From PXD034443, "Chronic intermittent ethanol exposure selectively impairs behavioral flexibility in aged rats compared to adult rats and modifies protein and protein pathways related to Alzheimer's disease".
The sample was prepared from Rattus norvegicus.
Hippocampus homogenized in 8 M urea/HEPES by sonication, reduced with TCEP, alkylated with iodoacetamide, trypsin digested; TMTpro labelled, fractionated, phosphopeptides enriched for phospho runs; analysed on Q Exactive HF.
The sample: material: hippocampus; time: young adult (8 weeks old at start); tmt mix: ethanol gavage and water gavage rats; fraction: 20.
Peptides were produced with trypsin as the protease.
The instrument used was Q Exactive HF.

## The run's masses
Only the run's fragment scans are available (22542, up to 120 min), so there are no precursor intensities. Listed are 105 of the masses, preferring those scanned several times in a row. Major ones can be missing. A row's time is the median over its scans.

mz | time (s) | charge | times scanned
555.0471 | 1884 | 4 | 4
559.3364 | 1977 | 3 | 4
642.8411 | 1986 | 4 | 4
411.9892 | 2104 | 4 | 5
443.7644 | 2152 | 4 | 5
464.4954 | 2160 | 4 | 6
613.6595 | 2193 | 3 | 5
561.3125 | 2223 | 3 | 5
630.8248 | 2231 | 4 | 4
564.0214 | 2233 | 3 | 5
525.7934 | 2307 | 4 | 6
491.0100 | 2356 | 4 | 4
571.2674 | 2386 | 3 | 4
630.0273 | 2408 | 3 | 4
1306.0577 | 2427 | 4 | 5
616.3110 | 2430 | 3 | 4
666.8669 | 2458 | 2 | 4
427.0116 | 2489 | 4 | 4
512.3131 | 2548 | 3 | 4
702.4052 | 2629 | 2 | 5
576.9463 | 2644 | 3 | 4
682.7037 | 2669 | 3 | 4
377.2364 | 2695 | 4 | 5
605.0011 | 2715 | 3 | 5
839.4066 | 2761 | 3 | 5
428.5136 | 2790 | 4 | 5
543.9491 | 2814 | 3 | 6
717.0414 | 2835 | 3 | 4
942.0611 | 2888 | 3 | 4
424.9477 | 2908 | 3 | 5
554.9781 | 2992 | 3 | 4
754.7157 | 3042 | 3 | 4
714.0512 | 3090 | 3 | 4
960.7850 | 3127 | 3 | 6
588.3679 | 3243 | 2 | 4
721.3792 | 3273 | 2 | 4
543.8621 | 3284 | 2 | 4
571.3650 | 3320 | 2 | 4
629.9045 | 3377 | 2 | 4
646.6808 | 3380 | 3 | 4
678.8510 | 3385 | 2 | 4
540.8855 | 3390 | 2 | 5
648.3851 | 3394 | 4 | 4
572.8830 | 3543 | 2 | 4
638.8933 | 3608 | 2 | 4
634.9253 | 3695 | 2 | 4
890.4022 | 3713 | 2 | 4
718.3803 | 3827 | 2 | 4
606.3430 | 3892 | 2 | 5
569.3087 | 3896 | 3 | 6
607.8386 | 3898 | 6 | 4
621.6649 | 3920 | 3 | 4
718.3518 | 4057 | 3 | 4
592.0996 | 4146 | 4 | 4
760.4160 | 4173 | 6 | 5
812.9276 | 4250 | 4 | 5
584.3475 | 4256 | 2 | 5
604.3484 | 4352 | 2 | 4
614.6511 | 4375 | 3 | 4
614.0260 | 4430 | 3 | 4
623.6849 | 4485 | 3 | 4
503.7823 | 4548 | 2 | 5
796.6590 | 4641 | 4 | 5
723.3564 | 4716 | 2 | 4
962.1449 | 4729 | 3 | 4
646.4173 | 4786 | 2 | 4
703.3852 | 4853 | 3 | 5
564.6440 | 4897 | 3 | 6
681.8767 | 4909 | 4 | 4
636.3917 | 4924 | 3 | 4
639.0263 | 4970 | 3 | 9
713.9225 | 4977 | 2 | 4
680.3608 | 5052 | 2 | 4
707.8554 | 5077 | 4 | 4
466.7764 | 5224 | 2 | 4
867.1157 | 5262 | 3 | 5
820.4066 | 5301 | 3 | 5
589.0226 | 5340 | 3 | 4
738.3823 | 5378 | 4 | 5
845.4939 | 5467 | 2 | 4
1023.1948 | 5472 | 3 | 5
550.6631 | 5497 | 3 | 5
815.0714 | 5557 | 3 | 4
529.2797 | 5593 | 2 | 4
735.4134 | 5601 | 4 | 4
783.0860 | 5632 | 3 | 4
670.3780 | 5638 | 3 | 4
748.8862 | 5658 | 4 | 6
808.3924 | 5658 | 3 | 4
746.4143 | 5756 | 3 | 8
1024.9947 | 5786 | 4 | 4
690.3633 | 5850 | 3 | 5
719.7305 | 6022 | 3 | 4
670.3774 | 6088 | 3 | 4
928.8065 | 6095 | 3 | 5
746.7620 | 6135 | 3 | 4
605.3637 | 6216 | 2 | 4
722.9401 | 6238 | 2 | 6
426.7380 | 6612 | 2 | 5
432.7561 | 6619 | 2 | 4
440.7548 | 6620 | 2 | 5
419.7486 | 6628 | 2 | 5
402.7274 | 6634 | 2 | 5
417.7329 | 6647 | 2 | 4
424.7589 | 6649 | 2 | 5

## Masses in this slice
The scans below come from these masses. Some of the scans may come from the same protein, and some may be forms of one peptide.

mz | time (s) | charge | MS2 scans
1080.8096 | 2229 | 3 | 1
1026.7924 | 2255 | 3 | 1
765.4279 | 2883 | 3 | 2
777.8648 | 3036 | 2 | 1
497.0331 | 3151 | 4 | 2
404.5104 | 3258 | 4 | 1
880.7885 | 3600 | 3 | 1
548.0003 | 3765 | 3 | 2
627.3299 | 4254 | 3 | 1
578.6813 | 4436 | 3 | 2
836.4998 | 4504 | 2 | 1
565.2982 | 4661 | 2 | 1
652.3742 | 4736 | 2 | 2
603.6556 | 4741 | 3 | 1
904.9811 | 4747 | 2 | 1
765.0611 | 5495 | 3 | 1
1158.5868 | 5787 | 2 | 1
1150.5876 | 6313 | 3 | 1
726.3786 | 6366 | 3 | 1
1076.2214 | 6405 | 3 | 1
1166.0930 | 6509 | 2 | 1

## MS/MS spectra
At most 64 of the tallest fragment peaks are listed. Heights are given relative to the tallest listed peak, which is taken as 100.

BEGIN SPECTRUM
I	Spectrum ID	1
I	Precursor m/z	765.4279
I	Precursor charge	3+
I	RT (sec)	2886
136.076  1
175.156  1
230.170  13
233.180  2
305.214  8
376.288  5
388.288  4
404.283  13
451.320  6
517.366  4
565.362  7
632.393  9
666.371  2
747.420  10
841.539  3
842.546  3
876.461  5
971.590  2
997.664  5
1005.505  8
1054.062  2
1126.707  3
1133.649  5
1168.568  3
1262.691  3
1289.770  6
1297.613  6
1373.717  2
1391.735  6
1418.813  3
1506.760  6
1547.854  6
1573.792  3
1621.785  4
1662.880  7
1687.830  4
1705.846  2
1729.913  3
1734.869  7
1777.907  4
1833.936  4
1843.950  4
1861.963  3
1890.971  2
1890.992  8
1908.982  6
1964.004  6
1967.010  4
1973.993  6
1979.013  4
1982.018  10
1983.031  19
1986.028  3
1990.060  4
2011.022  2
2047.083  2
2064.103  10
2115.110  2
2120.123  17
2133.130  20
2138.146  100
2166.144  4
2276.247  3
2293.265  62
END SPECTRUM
Best match: (+304.21)-VIDDEEYEK(+304.21)NK(+304.21)
Conf.: very strong
Explained peaks:
136.076: imm Y
305.214: cleaved tag
376.288: a1
404.283: b1
451.320: y1
517.366: b2
565.362: y2
632.393: b3
747.420: b4
876.461: b5
997.664: y3
1005.505: b6
1126.707: y4
1168.568: b7
1289.770: y5
1297.613: b8
1418.813: y6
1547.854: y7
1662.880: y8
1729.913: b9
1777.907: y9
1843.950: b10
1890.992: y10

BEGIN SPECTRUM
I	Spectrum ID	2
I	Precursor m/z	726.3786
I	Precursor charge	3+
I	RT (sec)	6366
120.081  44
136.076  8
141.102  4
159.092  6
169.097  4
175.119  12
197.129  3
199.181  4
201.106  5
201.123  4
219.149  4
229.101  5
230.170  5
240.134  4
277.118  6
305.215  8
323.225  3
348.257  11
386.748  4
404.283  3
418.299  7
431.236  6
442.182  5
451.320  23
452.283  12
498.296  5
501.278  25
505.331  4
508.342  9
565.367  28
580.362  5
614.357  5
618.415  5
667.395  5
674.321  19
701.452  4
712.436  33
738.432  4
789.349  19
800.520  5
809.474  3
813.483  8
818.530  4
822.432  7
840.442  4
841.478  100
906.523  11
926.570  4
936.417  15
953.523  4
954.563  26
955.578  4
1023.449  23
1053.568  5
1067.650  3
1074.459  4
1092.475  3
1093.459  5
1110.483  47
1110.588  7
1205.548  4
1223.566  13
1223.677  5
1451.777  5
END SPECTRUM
Best match: (+304.21)-FLFEILSSFDNEQQR
Conf.: very strong
Explained peaks:
120.081: imm F
175.119: y1
201.123: int(LS)
277.118: int(FE)
305.215: cleaved tag
431.236: y3
452.283: b1
565.367: b2
674.321: y5
712.436: b3
789.349: y6
813.483: a4
841.478: b4
926.570: a5
936.417: y7
954.563: b5
1023.449: y8
1067.650: b6
1092.475: y9-H2O
1093.459: y9-NH3
1110.483: y9
1205.548: y10-H2O
1223.566: y10

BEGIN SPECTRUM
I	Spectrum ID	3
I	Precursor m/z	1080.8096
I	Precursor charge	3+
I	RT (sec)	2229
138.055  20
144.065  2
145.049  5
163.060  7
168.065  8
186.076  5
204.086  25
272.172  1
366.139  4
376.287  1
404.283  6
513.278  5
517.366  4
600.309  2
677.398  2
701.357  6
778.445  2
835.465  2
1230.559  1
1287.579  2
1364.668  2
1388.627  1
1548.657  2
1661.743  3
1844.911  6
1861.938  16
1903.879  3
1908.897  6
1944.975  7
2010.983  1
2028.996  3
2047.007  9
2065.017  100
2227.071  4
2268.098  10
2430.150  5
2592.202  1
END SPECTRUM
Best match: (+304.21)-VIC(+57.02)TGPN(+1378.48)DTSPGSPR
Conf.: strong
Explained peaks:
138.055: HexNAc fragment oxonium
144.065: HexNAc fragment oxonium
168.065: HexNAc-2H2O oxonium
186.076: HexNAc-H2O oxonium
204.086: HexNAc oxonium
272.172: y2
366.139: HexHexNAc oxonium
376.287: a1
404.283: b1
513.278: y5
517.366: b2
600.309: y6
677.398: b3
701.357: y7
778.445: b4
835.465: b5
1861.938: Y0
2065.017: Y1
2268.098: Y2
2430.150: Y3
2592.202: Y4

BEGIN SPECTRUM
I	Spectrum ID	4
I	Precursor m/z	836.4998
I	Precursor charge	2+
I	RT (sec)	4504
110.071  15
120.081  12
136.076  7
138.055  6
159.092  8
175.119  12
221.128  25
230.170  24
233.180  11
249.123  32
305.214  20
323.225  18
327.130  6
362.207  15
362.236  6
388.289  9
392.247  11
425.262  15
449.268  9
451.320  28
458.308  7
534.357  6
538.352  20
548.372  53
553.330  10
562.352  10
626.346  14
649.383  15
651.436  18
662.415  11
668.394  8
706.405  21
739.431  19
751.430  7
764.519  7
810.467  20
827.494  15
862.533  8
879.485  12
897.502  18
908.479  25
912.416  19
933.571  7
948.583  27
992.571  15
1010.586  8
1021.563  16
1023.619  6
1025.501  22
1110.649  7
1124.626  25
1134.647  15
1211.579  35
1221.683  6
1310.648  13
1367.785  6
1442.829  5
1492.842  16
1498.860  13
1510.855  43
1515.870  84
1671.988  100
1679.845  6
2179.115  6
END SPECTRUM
Best match: (+304.21)-SSFLASLNPK(+304.21)
Conf.: very strong
Explained peaks:
120.081: imm F
305.214: cleaved tag
392.247: b1
451.320: y1
548.372: y2
626.346: b3
662.415: y3
739.431: b4
810.467: b5
827.494: prec-H2O 2+
862.533: y5
879.485: b6-H2O
897.502: b6
933.571: y6
992.571: b7-H2O
1010.586: b7
1124.626: b8
1221.683: b9
1671.988: prec

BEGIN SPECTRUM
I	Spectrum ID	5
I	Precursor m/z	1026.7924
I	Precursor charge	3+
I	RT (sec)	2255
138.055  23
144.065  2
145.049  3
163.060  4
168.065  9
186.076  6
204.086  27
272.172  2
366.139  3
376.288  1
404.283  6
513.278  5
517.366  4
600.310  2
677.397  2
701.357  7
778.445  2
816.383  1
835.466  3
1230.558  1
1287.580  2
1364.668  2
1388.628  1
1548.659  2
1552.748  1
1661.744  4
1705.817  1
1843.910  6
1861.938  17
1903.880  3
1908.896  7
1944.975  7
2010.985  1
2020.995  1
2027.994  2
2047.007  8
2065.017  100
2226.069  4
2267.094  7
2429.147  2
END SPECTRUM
Best match: (+304.21)-VIC(+57.02)TGPN(+1216.42)DTSPGSPR
Conf.: strong
Explained peaks:
138.055: HexNAc fragment oxonium
144.065: HexNAc fragment oxonium
168.065: HexNAc-2H2O oxonium
186.076: HexNAc-H2O oxonium
204.086: HexNAc oxonium
272.172: y2
366.139: HexHexNAc oxonium
376.288: a1
404.283: b1
513.278: y5
517.366: b2
600.310: y6
677.397: b3
701.357: y7
778.445: b4
816.383: y8
835.466: b5
1861.938: Y0
2065.017: Y1

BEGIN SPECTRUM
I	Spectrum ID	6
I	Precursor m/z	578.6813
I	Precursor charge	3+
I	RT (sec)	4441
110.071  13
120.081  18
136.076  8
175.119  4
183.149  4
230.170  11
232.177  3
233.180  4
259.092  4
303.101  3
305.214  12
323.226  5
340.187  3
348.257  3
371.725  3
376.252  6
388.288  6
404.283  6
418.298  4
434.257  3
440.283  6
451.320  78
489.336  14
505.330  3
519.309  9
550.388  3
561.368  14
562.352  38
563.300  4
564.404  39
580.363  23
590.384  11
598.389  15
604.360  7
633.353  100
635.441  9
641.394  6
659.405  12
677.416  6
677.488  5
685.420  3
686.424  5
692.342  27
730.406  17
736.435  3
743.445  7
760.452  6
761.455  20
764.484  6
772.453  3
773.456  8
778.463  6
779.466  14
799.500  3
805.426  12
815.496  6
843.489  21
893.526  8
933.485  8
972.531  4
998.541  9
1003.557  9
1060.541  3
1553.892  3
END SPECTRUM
Best match: (+304.21)-AITSTLASSFK(+304.21)
Conf.: very strong
Explained peaks:
120.081: imm F
305.214: cleaved tag
348.257: a1
376.252: b1
451.320: y1
489.336: b2
590.384: b3
598.389: y2
659.405: b4-H2O
677.416: b4
685.420: y3
760.452: b5-H2O
772.453: y4
778.463: b5
843.489: y5

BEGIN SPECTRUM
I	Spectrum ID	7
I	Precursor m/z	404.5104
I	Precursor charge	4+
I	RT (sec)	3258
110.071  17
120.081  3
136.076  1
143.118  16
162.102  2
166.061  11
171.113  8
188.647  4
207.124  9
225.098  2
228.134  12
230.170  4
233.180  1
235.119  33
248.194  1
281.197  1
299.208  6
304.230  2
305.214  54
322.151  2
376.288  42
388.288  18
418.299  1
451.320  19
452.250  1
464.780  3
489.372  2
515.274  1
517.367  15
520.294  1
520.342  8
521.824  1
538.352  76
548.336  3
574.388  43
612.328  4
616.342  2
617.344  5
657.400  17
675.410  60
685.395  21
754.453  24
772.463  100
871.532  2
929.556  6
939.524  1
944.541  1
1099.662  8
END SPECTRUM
Best match: (+304.21)-VIGLGVPHSK(+304.21)
Conf.: very strong
Explained peaks:
110.071: imm H
143.118: int(IG-CO)
171.113: int(IG)
207.124: int(PH-CO)
225.098: int(HS)
228.134: int(GLG)
235.119: int(PH)
305.214: cleaved tag
322.151: int(PHS)
376.288: a1
451.320: y1
464.780: y6 2+
489.372: a2
517.367: b2
520.342: y2-H2O
538.352: y2
574.388: b3
657.400: y3-H2O
675.410: y3
754.453: y4-H2O
772.463: y4
871.532: y5

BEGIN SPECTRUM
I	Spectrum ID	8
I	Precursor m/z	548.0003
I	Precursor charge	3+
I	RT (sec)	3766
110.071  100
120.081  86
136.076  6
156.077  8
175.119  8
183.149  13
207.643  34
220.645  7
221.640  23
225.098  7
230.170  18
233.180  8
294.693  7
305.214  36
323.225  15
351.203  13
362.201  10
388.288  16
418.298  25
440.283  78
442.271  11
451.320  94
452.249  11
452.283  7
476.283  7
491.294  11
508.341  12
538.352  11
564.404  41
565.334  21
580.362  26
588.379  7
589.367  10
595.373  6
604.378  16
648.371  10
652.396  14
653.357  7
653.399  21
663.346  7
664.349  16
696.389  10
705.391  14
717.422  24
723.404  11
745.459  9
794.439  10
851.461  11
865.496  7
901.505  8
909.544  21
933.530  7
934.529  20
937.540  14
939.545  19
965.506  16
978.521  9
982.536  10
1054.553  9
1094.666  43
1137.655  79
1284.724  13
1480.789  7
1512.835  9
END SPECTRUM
Best match: (+304.21)-LM(+15.99)TGAGNILK(+304.21)
Conf.: very strong
Explained peaks:
305.214: cleaved tag
418.298: b1
451.320: y1
564.404: y2
565.334: b2
648.371: b3-H2O
705.391: b4-H2O
723.404: b4
794.439: b5
851.461: b6
901.505: b7-CH4SO
965.506: b7

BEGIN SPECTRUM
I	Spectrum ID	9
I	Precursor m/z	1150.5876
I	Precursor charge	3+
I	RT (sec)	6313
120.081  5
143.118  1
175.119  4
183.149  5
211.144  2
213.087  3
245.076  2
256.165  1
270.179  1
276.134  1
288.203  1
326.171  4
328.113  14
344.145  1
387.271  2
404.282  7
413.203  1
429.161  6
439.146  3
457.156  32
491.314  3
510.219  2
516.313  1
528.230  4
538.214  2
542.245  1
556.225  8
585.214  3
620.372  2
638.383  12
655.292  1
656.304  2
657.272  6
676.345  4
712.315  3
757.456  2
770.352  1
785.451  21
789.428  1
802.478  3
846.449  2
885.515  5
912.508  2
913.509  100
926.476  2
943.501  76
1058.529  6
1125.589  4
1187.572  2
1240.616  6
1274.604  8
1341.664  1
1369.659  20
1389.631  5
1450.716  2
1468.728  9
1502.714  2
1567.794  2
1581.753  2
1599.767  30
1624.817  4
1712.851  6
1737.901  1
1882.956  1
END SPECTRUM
Best match: (+304.21)-VSFFQPDDEVVGILPLDSEDPGLC(+57.02)EVIR
Conf.: very strong
Explained peaks:
120.081: imm F
175.119: y1
183.149: int(LP-CO)
211.144: int(LP)
213.087: int(PD)
245.076: int(DE)
256.165: int(VVG)
270.179: int(VGI)
276.134: int(FQ)
288.203: y2
326.171: int(PLD)
328.113: int(PDD)
344.145: int(DEV)
387.271: y3
404.282: b1
413.203: int(PLDS)
429.161: int(SEDP)
457.156: int(PDDE)
491.314: b2
516.313: y4
542.245: int(PLDSE)
556.225: int(PDDEV)
620.372: b3-H2O
638.383: b3
655.292: int(PDDEVV)
656.304: int(PGLC(+57.02)EV)
657.272: int(PLDSED)
676.345: y5
757.456: a4
785.451: b4
789.428: y6
846.449: y7
885.515: a5
913.509: b5
926.476: y8-NH3
943.501: y8
1058.529: y9
1125.589: b7
1187.572: y10
1240.616: b8
1274.604: y11
1341.664: a9
1369.659: b9
1389.631: y12
1450.716: b10-H2O
1468.728: b10
1502.714: y13
1567.794: b11
1581.753: y14-H2O
1599.767: y14
1624.817: b12
1712.851: y15
1737.901: b13
1882.956: y17

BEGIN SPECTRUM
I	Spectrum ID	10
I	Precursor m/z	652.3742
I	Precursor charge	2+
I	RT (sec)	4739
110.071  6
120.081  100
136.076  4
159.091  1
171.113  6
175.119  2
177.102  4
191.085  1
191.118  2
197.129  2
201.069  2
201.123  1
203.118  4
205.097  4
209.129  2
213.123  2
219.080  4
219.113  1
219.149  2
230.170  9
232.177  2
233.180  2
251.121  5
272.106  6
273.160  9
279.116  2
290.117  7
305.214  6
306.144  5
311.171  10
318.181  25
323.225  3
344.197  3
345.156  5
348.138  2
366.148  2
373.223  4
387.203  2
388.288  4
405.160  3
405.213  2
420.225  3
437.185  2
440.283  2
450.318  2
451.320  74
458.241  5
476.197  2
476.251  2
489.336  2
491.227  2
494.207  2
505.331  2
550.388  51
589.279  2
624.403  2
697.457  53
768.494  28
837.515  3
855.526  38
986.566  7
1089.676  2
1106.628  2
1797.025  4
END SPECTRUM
Best match: LGFMSAFVK(+304.21)
Conf.: very strong
Explained peaks:
120.081: imm F
171.113: b2
177.102: int(GF-CO)
191.085: int(MS-CO)
191.118: int(AF-CO)
201.069: int(MS-H2O)
205.097: int(GF)
219.080: int(MS)
219.113: int(AF)
251.121: int(FM-CO)
272.106: int(MSA-H2O)
279.116: int(FM)
290.117: int(MSA)
305.214: cleaved tag
306.144: int(SAF)
318.181: b3
348.138: int(FMS-H2O)
366.148: int(FMS)
405.213: int(SAFV)
437.185: int(FMSA)
451.320: y1
550.388: y2
589.279: b6-H2O
697.457: y3
768.494: y4
837.515: y5-H2O
855.526: y5
986.566: y6

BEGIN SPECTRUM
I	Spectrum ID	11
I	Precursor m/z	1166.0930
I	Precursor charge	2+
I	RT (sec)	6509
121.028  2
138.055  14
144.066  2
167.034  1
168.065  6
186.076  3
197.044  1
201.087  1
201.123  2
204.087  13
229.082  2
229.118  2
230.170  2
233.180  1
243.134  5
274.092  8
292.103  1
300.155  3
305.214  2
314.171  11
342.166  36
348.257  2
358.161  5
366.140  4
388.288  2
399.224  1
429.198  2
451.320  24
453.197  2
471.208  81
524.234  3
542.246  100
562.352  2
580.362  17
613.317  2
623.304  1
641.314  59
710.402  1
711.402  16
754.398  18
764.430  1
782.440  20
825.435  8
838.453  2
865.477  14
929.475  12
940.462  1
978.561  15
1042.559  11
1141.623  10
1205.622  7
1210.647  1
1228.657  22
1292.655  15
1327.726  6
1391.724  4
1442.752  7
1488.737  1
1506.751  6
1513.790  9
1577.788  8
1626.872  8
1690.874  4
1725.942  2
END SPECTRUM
Best match: (+42.01)-ADLEAVLADVSYLM(+15.99)AMEK(+304.21)
Conf.: very strong
Explained peaks:
201.087: a2
201.123: int(DL-CO)
229.082: b2
229.118: int(DL)
243.134: int(LE)
300.155: int(EAV)
305.214: cleaved tag
314.171: a3
342.166: b3
358.161: int(DLE)
399.224: int(VLAD)
429.198: int(DLEA)
451.320: y1
453.197: b4-H2O
471.208: b4
524.234: b5-H2O
542.246: b5
562.352: y2-H2O
580.362: y2
613.317: a6
623.304: b6-H2O
641.314: b6
711.402: y3
754.398: b7
764.430: y4-H2O
782.440: y4
825.435: b8
865.477: y5-CH4SO
929.475: y5
940.462: b9
978.561: y6-CH4SO
1042.559: y6
1141.623: y7-CH4SO
1205.622: y7
1228.657: y8-CH4SO
1292.655: y8
1327.726: y9-CH4SO
1391.724: y9
1442.752: y10-CH4SO
1488.737: y10-H2O
1506.751: y10
1513.790: y11-CH4SO
1577.788: y11
1626.872: y12-CH4SO
1690.874: y12
1725.942: y13-CH4SO

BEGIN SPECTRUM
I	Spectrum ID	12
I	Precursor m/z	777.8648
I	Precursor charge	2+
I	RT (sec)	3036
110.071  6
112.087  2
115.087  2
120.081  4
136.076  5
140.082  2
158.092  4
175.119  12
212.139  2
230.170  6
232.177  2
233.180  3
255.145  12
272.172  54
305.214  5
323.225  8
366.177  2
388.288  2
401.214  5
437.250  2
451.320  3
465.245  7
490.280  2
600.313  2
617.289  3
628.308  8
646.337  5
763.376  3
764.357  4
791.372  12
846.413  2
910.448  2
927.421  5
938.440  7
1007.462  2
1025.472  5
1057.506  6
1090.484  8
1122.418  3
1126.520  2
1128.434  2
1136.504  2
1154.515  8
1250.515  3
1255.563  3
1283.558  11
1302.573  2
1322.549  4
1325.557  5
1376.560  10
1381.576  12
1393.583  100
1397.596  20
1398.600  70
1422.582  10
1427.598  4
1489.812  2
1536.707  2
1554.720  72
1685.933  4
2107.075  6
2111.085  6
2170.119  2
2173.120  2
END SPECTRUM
Best match: (+304.21)-C(+57.02)YYFSEEPR
Conf.: very strong
Explained peaks:
112.087: imm R-NH3
120.081: imm F
136.076: imm Y
158.092: y1-NH3
175.119: y1
255.145: y2-NH3
272.172: y2
305.214: cleaved tag
401.214: y3
437.250: a1
465.245: b1
600.313: a2
617.289: y5
628.308: b2
763.376: a3
764.357: y6
791.372: b3
910.448: a4
927.421: y7
938.440: b4
1007.462: b5-H2O
1025.472: b5
1090.484: y8
1126.520: a6
1136.504: b6-H2O
1154.515: b6
1255.563: a7
1283.558: b7
1554.720: prec

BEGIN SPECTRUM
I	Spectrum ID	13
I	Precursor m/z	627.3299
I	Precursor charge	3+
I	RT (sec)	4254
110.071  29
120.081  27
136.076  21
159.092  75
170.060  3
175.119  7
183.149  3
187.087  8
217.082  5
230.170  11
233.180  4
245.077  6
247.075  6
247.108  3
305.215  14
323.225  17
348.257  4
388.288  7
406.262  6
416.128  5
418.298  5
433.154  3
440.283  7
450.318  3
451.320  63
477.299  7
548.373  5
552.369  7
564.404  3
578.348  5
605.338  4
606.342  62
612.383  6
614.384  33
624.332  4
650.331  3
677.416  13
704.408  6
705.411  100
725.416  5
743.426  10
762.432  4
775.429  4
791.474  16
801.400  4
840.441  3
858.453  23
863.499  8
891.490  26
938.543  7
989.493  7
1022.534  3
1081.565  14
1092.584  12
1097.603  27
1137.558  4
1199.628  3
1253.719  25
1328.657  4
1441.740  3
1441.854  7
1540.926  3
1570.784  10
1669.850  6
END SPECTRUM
Best match: (+304.21)-TAEVWMDEYK(+304.21)
Conf.: very strong
Explained peaks:
136.076: imm Y
159.092: imm W
217.082: int(DE-CO)
245.077: int(DE)
247.075: int(MD)
305.215: cleaved tag
406.262: b1
433.154: int(WMD)
451.320: y1
477.299: b2
578.348: a3
606.342: b3
614.384: y2
677.416: a4
705.411: b4
725.416: y3-H2O
743.426: y3
840.441: y4-H2O
858.453: y4
863.499: a5
891.490: b5
989.493: y5
1022.534: b6
1137.558: b7

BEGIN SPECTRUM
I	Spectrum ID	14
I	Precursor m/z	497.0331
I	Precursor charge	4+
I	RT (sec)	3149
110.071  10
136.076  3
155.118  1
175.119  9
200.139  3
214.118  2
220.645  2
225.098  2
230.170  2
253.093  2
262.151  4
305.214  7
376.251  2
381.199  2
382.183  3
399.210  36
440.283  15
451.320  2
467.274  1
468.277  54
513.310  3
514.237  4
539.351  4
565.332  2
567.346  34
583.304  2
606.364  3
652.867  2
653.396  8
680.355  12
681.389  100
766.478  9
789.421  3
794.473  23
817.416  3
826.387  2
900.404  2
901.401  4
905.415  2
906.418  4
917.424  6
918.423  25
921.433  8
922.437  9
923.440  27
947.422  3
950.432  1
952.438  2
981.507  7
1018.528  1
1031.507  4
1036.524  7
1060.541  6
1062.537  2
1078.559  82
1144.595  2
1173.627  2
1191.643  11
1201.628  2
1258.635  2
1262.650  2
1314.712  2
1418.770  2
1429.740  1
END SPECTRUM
Best match: (+304.21)-AHLPALSSPPAGNRHR
Conf.: strong
Explained peaks:
110.071: imm H
175.119: y1
305.214: cleaved tag
376.251: b1
399.210: int(AGNR)
468.277: y3
513.310: b2
680.355: y13 2+
794.473: b5
1060.541: y10-H2O
1078.559: y10
1173.627: y11-H2O
1191.643: y11
1262.650: y12

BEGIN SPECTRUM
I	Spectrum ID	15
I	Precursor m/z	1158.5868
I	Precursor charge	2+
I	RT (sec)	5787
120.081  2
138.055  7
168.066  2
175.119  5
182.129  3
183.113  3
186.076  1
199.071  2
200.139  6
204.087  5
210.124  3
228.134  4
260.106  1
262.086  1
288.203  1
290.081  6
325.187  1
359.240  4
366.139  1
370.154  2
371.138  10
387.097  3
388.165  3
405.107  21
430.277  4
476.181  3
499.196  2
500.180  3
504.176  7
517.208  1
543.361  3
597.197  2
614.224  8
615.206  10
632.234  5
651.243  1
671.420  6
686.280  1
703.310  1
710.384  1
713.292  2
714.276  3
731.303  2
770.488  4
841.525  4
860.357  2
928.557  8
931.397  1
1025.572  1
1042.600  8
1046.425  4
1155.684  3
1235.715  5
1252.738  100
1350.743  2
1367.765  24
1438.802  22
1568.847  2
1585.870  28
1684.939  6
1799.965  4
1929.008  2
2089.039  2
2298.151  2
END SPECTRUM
Best match: QVC(+57.02)EDVFADPLNSAVQLAALR
Conf.: very strong
Explained peaks:
120.081: imm F
175.119: y1
200.139: a2
210.124: b2-H2O
228.134: b2
260.106: int(VC(+57.02))
262.086: int(C(+57.02)E-CO)
288.203: y2
290.081: int(C(+57.02)E)
325.187: int(PLN)
359.240: y3
370.154: b3-H2O
371.138: b3-NH3
387.097: int(C(+57.02)ED-H2O)
388.165: b3
405.107: int(C(+57.02)ED)
430.277: y4
499.196: b4-H2O
500.180: b4-NH3
504.176: int(VC(+57.02)ED)
517.208: b4
543.361: y5
614.224: b5-H2O
615.206: b5-NH3
632.234: b5
671.420: y6
703.310: a6
713.292: b6-H2O
714.276: b6-NH3
731.303: b6
770.488: y7
841.525: y8
860.357: b7-H2O
928.557: y9
931.397: b8-H2O
1025.572: y10-NH3
1042.600: y10
1046.425: b9-H2O
1155.684: y11
1235.715: y12-NH3
1252.738: y12
1350.743: y13-NH3
1367.765: y13
1438.802: y14
1568.847: y15-NH3
1585.870: y15
1684.939: y16
1799.965: y17
1929.008: y18
2089.039: y19

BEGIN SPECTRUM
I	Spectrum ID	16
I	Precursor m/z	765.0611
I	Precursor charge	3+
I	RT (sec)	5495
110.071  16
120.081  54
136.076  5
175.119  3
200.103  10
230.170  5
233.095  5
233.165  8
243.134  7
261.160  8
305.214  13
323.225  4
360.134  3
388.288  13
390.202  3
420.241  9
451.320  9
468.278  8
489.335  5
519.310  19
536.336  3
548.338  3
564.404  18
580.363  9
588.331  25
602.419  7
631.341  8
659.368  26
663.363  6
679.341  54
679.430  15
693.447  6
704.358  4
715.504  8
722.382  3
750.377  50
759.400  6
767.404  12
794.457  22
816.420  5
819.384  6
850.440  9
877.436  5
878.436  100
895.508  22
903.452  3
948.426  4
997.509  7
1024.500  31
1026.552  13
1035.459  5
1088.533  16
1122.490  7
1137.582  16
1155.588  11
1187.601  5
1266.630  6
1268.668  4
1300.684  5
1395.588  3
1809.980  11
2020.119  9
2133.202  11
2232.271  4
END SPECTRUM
Best match: (+304.21)-DVC(+57.02)AQFLEMTDDK(+304.21)L
Conf.: very strong
Explained peaks:
120.081: imm F
200.103: int(AQ)
233.095: int(MT)
233.165: int(FL-CO)
243.134: int(LE)
261.160: int(FL)
305.214: cleaved tag
360.134: int(C(+57.02)AQ)
390.202: int(FLE)
420.241: b1
519.310: b2
548.338: int(DK(+304.21))
564.404: y2
663.363: int(DDK(+304.21))
679.341: b3
679.430: y3
722.382: a4
750.377: b4
794.457: y4
850.440: a5
878.436: b5
895.508: y5
1026.552: y6
1137.582: y7-H2O
1155.588: y7
1268.668: y8

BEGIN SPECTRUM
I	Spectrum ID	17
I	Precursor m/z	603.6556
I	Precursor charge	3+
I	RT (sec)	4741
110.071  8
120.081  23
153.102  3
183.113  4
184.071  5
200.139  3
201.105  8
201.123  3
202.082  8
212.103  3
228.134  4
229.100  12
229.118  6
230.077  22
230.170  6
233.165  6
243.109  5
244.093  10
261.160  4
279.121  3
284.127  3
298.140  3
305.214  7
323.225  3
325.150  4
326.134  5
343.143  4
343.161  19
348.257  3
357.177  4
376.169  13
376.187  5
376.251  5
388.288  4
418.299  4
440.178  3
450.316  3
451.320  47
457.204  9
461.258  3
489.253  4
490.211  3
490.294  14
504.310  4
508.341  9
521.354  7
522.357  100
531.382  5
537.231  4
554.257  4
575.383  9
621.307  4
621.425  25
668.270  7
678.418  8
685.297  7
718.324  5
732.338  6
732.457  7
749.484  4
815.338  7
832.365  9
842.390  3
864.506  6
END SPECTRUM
Best match: NDLNPMFLDQVAK(+304.21)
Conf.: very strong
Explained peaks:
120.081: imm F
200.139: int(LN-CO)
201.105: int(PM-CO)
201.123: int(DL-CO)
202.082: a2
212.103: int(NP)
228.134: int(LN)
229.100: int(PM)
229.118: int(DL)
230.077: b2
233.165: int(FL-CO)
244.093: int(DQ)
261.160: int(FL)
305.214: cleaved tag
325.150: b3-H2O
326.134: b3-NH3
343.143: int(NPM)
343.161: b3
357.177: int(LDQ)
376.169: int(PMF)
376.187: int(FLD)
440.178: b4-NH3
451.320: y1
457.204: b4
489.253: int(PMFL)
490.211: int(NPMF)
522.357: y2
537.231: b5-NH3
554.257: b5
621.425: y3
668.270: b6-NH3
685.297: b6
732.338: int(PMFLDQ)
732.457: y4-NH3
749.484: y4
815.338: b7-NH3
832.365: b7
864.506: y5

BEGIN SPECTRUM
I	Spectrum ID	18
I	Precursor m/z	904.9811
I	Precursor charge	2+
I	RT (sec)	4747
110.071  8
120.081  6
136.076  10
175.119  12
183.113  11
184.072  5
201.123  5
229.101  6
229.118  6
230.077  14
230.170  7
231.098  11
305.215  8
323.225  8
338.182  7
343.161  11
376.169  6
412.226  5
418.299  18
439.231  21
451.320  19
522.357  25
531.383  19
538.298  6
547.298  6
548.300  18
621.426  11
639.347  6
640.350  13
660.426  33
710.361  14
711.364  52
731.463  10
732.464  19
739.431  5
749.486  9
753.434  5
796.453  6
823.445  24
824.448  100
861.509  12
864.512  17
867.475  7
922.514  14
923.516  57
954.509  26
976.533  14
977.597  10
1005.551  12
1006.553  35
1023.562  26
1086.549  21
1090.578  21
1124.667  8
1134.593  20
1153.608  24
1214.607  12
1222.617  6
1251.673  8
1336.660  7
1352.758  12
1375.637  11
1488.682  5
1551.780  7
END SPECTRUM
Same neutral mass as scan 17, in a different charge state and at about the same time. Recurring here: scan 17's b2, b3, y1, y2, y3, y4 and y5.
Best match: NDLNPMFLDQVAK(+304.21)
Conf.: very strong
Explained peaks:
120.081: imm F
230.077: b2
305.215: cleaved tag
343.161: b3
451.320: y1
522.357: y2
621.426: y3
732.464: y4-NH3
749.486: y4
864.512: y5
977.597: y6
1124.667: y7
1352.758: y9

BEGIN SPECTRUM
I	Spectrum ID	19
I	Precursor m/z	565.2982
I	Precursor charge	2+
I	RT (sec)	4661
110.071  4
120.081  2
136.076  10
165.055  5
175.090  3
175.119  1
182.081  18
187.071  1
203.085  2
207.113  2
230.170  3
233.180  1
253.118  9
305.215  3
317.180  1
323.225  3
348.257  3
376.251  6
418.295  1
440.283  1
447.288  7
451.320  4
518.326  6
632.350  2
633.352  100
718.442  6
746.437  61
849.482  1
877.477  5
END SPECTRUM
Best match: (+304.21)-AAADLMAY
Conf.: very strong
Explained peaks:
136.076: imm Y
175.090: int(MA-CO)
182.081: y1
187.071: int(AD)
203.085: int(MA)
253.118: y2
305.215: cleaved tag
348.257: a1
376.251: b1
447.288: b2
518.326: b3
633.352: b4
718.442: a5
746.437: b5
849.482: a6
877.477: b6

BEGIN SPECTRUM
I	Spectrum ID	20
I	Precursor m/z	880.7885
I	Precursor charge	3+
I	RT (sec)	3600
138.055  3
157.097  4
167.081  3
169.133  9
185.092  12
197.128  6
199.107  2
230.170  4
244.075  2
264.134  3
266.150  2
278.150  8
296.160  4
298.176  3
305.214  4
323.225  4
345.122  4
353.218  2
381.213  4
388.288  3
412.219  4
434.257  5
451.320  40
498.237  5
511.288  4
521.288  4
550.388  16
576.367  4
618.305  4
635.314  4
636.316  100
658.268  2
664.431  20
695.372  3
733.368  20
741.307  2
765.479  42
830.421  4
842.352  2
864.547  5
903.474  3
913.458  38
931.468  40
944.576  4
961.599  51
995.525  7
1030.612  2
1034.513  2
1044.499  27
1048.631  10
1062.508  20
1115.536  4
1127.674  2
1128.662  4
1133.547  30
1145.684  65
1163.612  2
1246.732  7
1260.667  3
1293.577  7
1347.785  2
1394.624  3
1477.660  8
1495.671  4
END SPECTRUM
Best match: (+304.21)-ESDPPTMAC(+57.02)TTPSPVTNVK(+304.21)
Conf.: very strong
Explained peaks:
157.097: int(PS-CO)
167.081: int(PS-H2O)
169.133: int(PV-CO)
185.092: int(PS)
197.128: int(PV)
199.107: int(PT)
278.150: int(PPT-H2O)
296.160: int(PPT)
298.176: int(PVT)
305.214: cleaved tag
381.213: int(PSPV)
412.219: int(PVTN)
434.257: b1
451.320: y1
498.237: int(PPTMA)
511.288: int(PVTNV)
521.288: b2
550.388: y2
618.305: b3-H2O
636.316: b3
658.268: int(PPTMAC(+57.02))
664.431: y3
733.368: b4
765.479: y4
830.421: b5
864.547: y5
903.474: a6
913.458: b6-H2O
931.468: b6
944.576: y6-NH3
961.599: y6
1030.612: y7-H2O
1034.513: a7
1044.499: b7-H2O
1048.631: y7
1062.508: b7
1115.536: b8-H2O
1127.674: y8-H2O
1128.662: y8-NH3
1133.547: b8
1145.684: y8
1246.732: y9
1293.577: b9
1347.785: y10
1394.624: b10
1477.660: b11-H2O
1495.671: b11

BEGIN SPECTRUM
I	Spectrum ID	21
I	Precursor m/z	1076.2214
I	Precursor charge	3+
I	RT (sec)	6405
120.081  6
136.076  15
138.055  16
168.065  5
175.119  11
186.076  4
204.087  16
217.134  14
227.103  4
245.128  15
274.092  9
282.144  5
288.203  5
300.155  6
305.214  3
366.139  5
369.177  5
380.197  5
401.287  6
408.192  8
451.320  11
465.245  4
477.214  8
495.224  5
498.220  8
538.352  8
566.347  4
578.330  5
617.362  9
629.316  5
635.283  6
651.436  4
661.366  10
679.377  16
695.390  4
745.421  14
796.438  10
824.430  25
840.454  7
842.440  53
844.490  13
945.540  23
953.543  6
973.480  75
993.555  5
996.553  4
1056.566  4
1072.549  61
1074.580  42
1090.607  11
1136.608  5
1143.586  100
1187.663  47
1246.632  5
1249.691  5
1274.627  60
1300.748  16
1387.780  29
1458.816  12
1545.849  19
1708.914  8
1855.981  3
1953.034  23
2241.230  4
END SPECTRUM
Best match: (+304.21)-C(+57.02)LTYMVAMPFYSASLIETVQSEIIR
Conf.: very strong
Explained peaks:
120.081: imm F
136.076: imm Y
175.119: y1
217.134: int(PF-CO)
245.128: int(PF)
288.203: y2
305.214: cleaved tag
401.287: y3
408.192: int(PFY)
465.245: b1
495.224: int(TYMV)
578.330: b2
617.362: y5
661.366: b3-H2O
679.377: b3
745.421: y6
824.430: b4-H2O
842.440: b4
844.490: y7
945.540: y8
973.480: b5
1056.566: y9-H2O
1072.549: b6
1074.580: y9
1143.586: b7
1187.663: y10
1246.632: a8
1274.627: b8
1300.748: y11
1387.780: y12
1458.816: y13
1545.849: y14
1708.914: y15
1855.981: y16
1953.034: y17

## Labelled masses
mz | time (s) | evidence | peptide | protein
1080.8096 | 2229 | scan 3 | (+304.21)-VIC(+57.02)TGPN(+1378.48)DTSPGSPR | Grin1
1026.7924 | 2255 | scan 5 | (+304.21)-VIC(+57.02)TGPN(+1216.42)DTSPGSPR | Grin1
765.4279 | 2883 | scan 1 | (+304.21)-VIDDEEYEK(+304.21)NK(+304.21) | Slc8a1
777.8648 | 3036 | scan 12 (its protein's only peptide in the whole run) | (+304.21)-C(+57.02)YYFSEEPR | Clec2l (rests on one peptide)
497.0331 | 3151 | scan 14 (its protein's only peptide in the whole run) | (+304.21)-AHLPALSSPPAGNRHR | Zfp282 (rests on one peptide)
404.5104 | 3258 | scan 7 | (+304.21)-VIGLGVPHSK(+304.21) | Slc25a46
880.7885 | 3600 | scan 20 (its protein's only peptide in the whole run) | (+304.21)-ESDPPTMAC(+57.02)TTPSPVTNVK(+304.21) | Epha5 (or a close relative) (rests on one peptide)
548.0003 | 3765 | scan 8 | (+304.21)-LM(+15.99)TGAGNILK(+304.21) | Slc8a1
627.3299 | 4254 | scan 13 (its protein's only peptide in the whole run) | (+304.21)-TAEVWMDEYK(+304.21) | Galnt16 (rests on one peptide)
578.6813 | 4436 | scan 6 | (+304.21)-AITSTLASSFK(+304.21) | Grin1
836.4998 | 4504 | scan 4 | (+304.21)-SSFLASLNPK(+304.21) | Trip12
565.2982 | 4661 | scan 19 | (+304.21)-AAADLMAY | Guanine nucleotide-binding protein subunit gamma (A0A9X9ZA26)
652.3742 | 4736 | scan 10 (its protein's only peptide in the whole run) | LGFMSAFVK(+304.21) | Dlst (rests on one peptide)
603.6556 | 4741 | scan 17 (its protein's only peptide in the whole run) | NDLNPMFLDQVAK(+304.21) | Plaa (rests on one peptide)
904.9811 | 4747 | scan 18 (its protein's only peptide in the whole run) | NDLNPMFLDQVAK(+304.21) | Plaa (rests on one peptide)
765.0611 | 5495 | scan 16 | (+304.21)-DVC(+57.02)AQFLEMTDDK(+304.21)L | Wdr45b
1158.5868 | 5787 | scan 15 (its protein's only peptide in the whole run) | QVC(+57.02)EDVFADPLNSAVQLAALR | Armc10 (rests on one peptide)
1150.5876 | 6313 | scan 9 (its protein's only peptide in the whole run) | (+304.21)-VSFFQPDDEVVGILPLDSEDPGLC(+57.02)EVIR | Cryzl1 (rests on one peptide)
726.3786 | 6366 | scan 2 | (+304.21)-FLFEILSSFDNEQQR | Trip12
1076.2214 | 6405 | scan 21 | (+304.21)-C(+57.02)LTYMVAMPFYSASLIETVQSEIIR | Slc25a46
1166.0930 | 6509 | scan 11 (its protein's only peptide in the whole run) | (+42.01)-ADLEAVLADVSYLM(+15.99)AMEK(+304.21) | Grk2 (or a close relative) (rests on one peptide)

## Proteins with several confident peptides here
- Scans 1 and 8: 2 peptides of Sodium/calcium exchanger 1 (Slc8a1, Q01728). These scans cover residues 368-377 and 607-617 of its 971 residues.
- Scans 2 and 4: 2 peptides of E3 ubiquitin-protein ligase TRIP12 (Trip12, F1LP64). These scans cover residues 1072-1081 and 1931-1945 of its 2025 residues.
- Scans 3, 5 and 6: 2 peptides of Glutamate receptor ionotropic, NMDA 1 (Grin1, P35439). These scans cover residues 434-448 and 882-892 of its 938 residues.
- Scans 7 and 21: 2 peptides of Mitochondrial outer membrane protein SLC25A46 (Slc25a46, Q5EB62). These scans cover residues 207-231 and 247-256 of its 418 residues.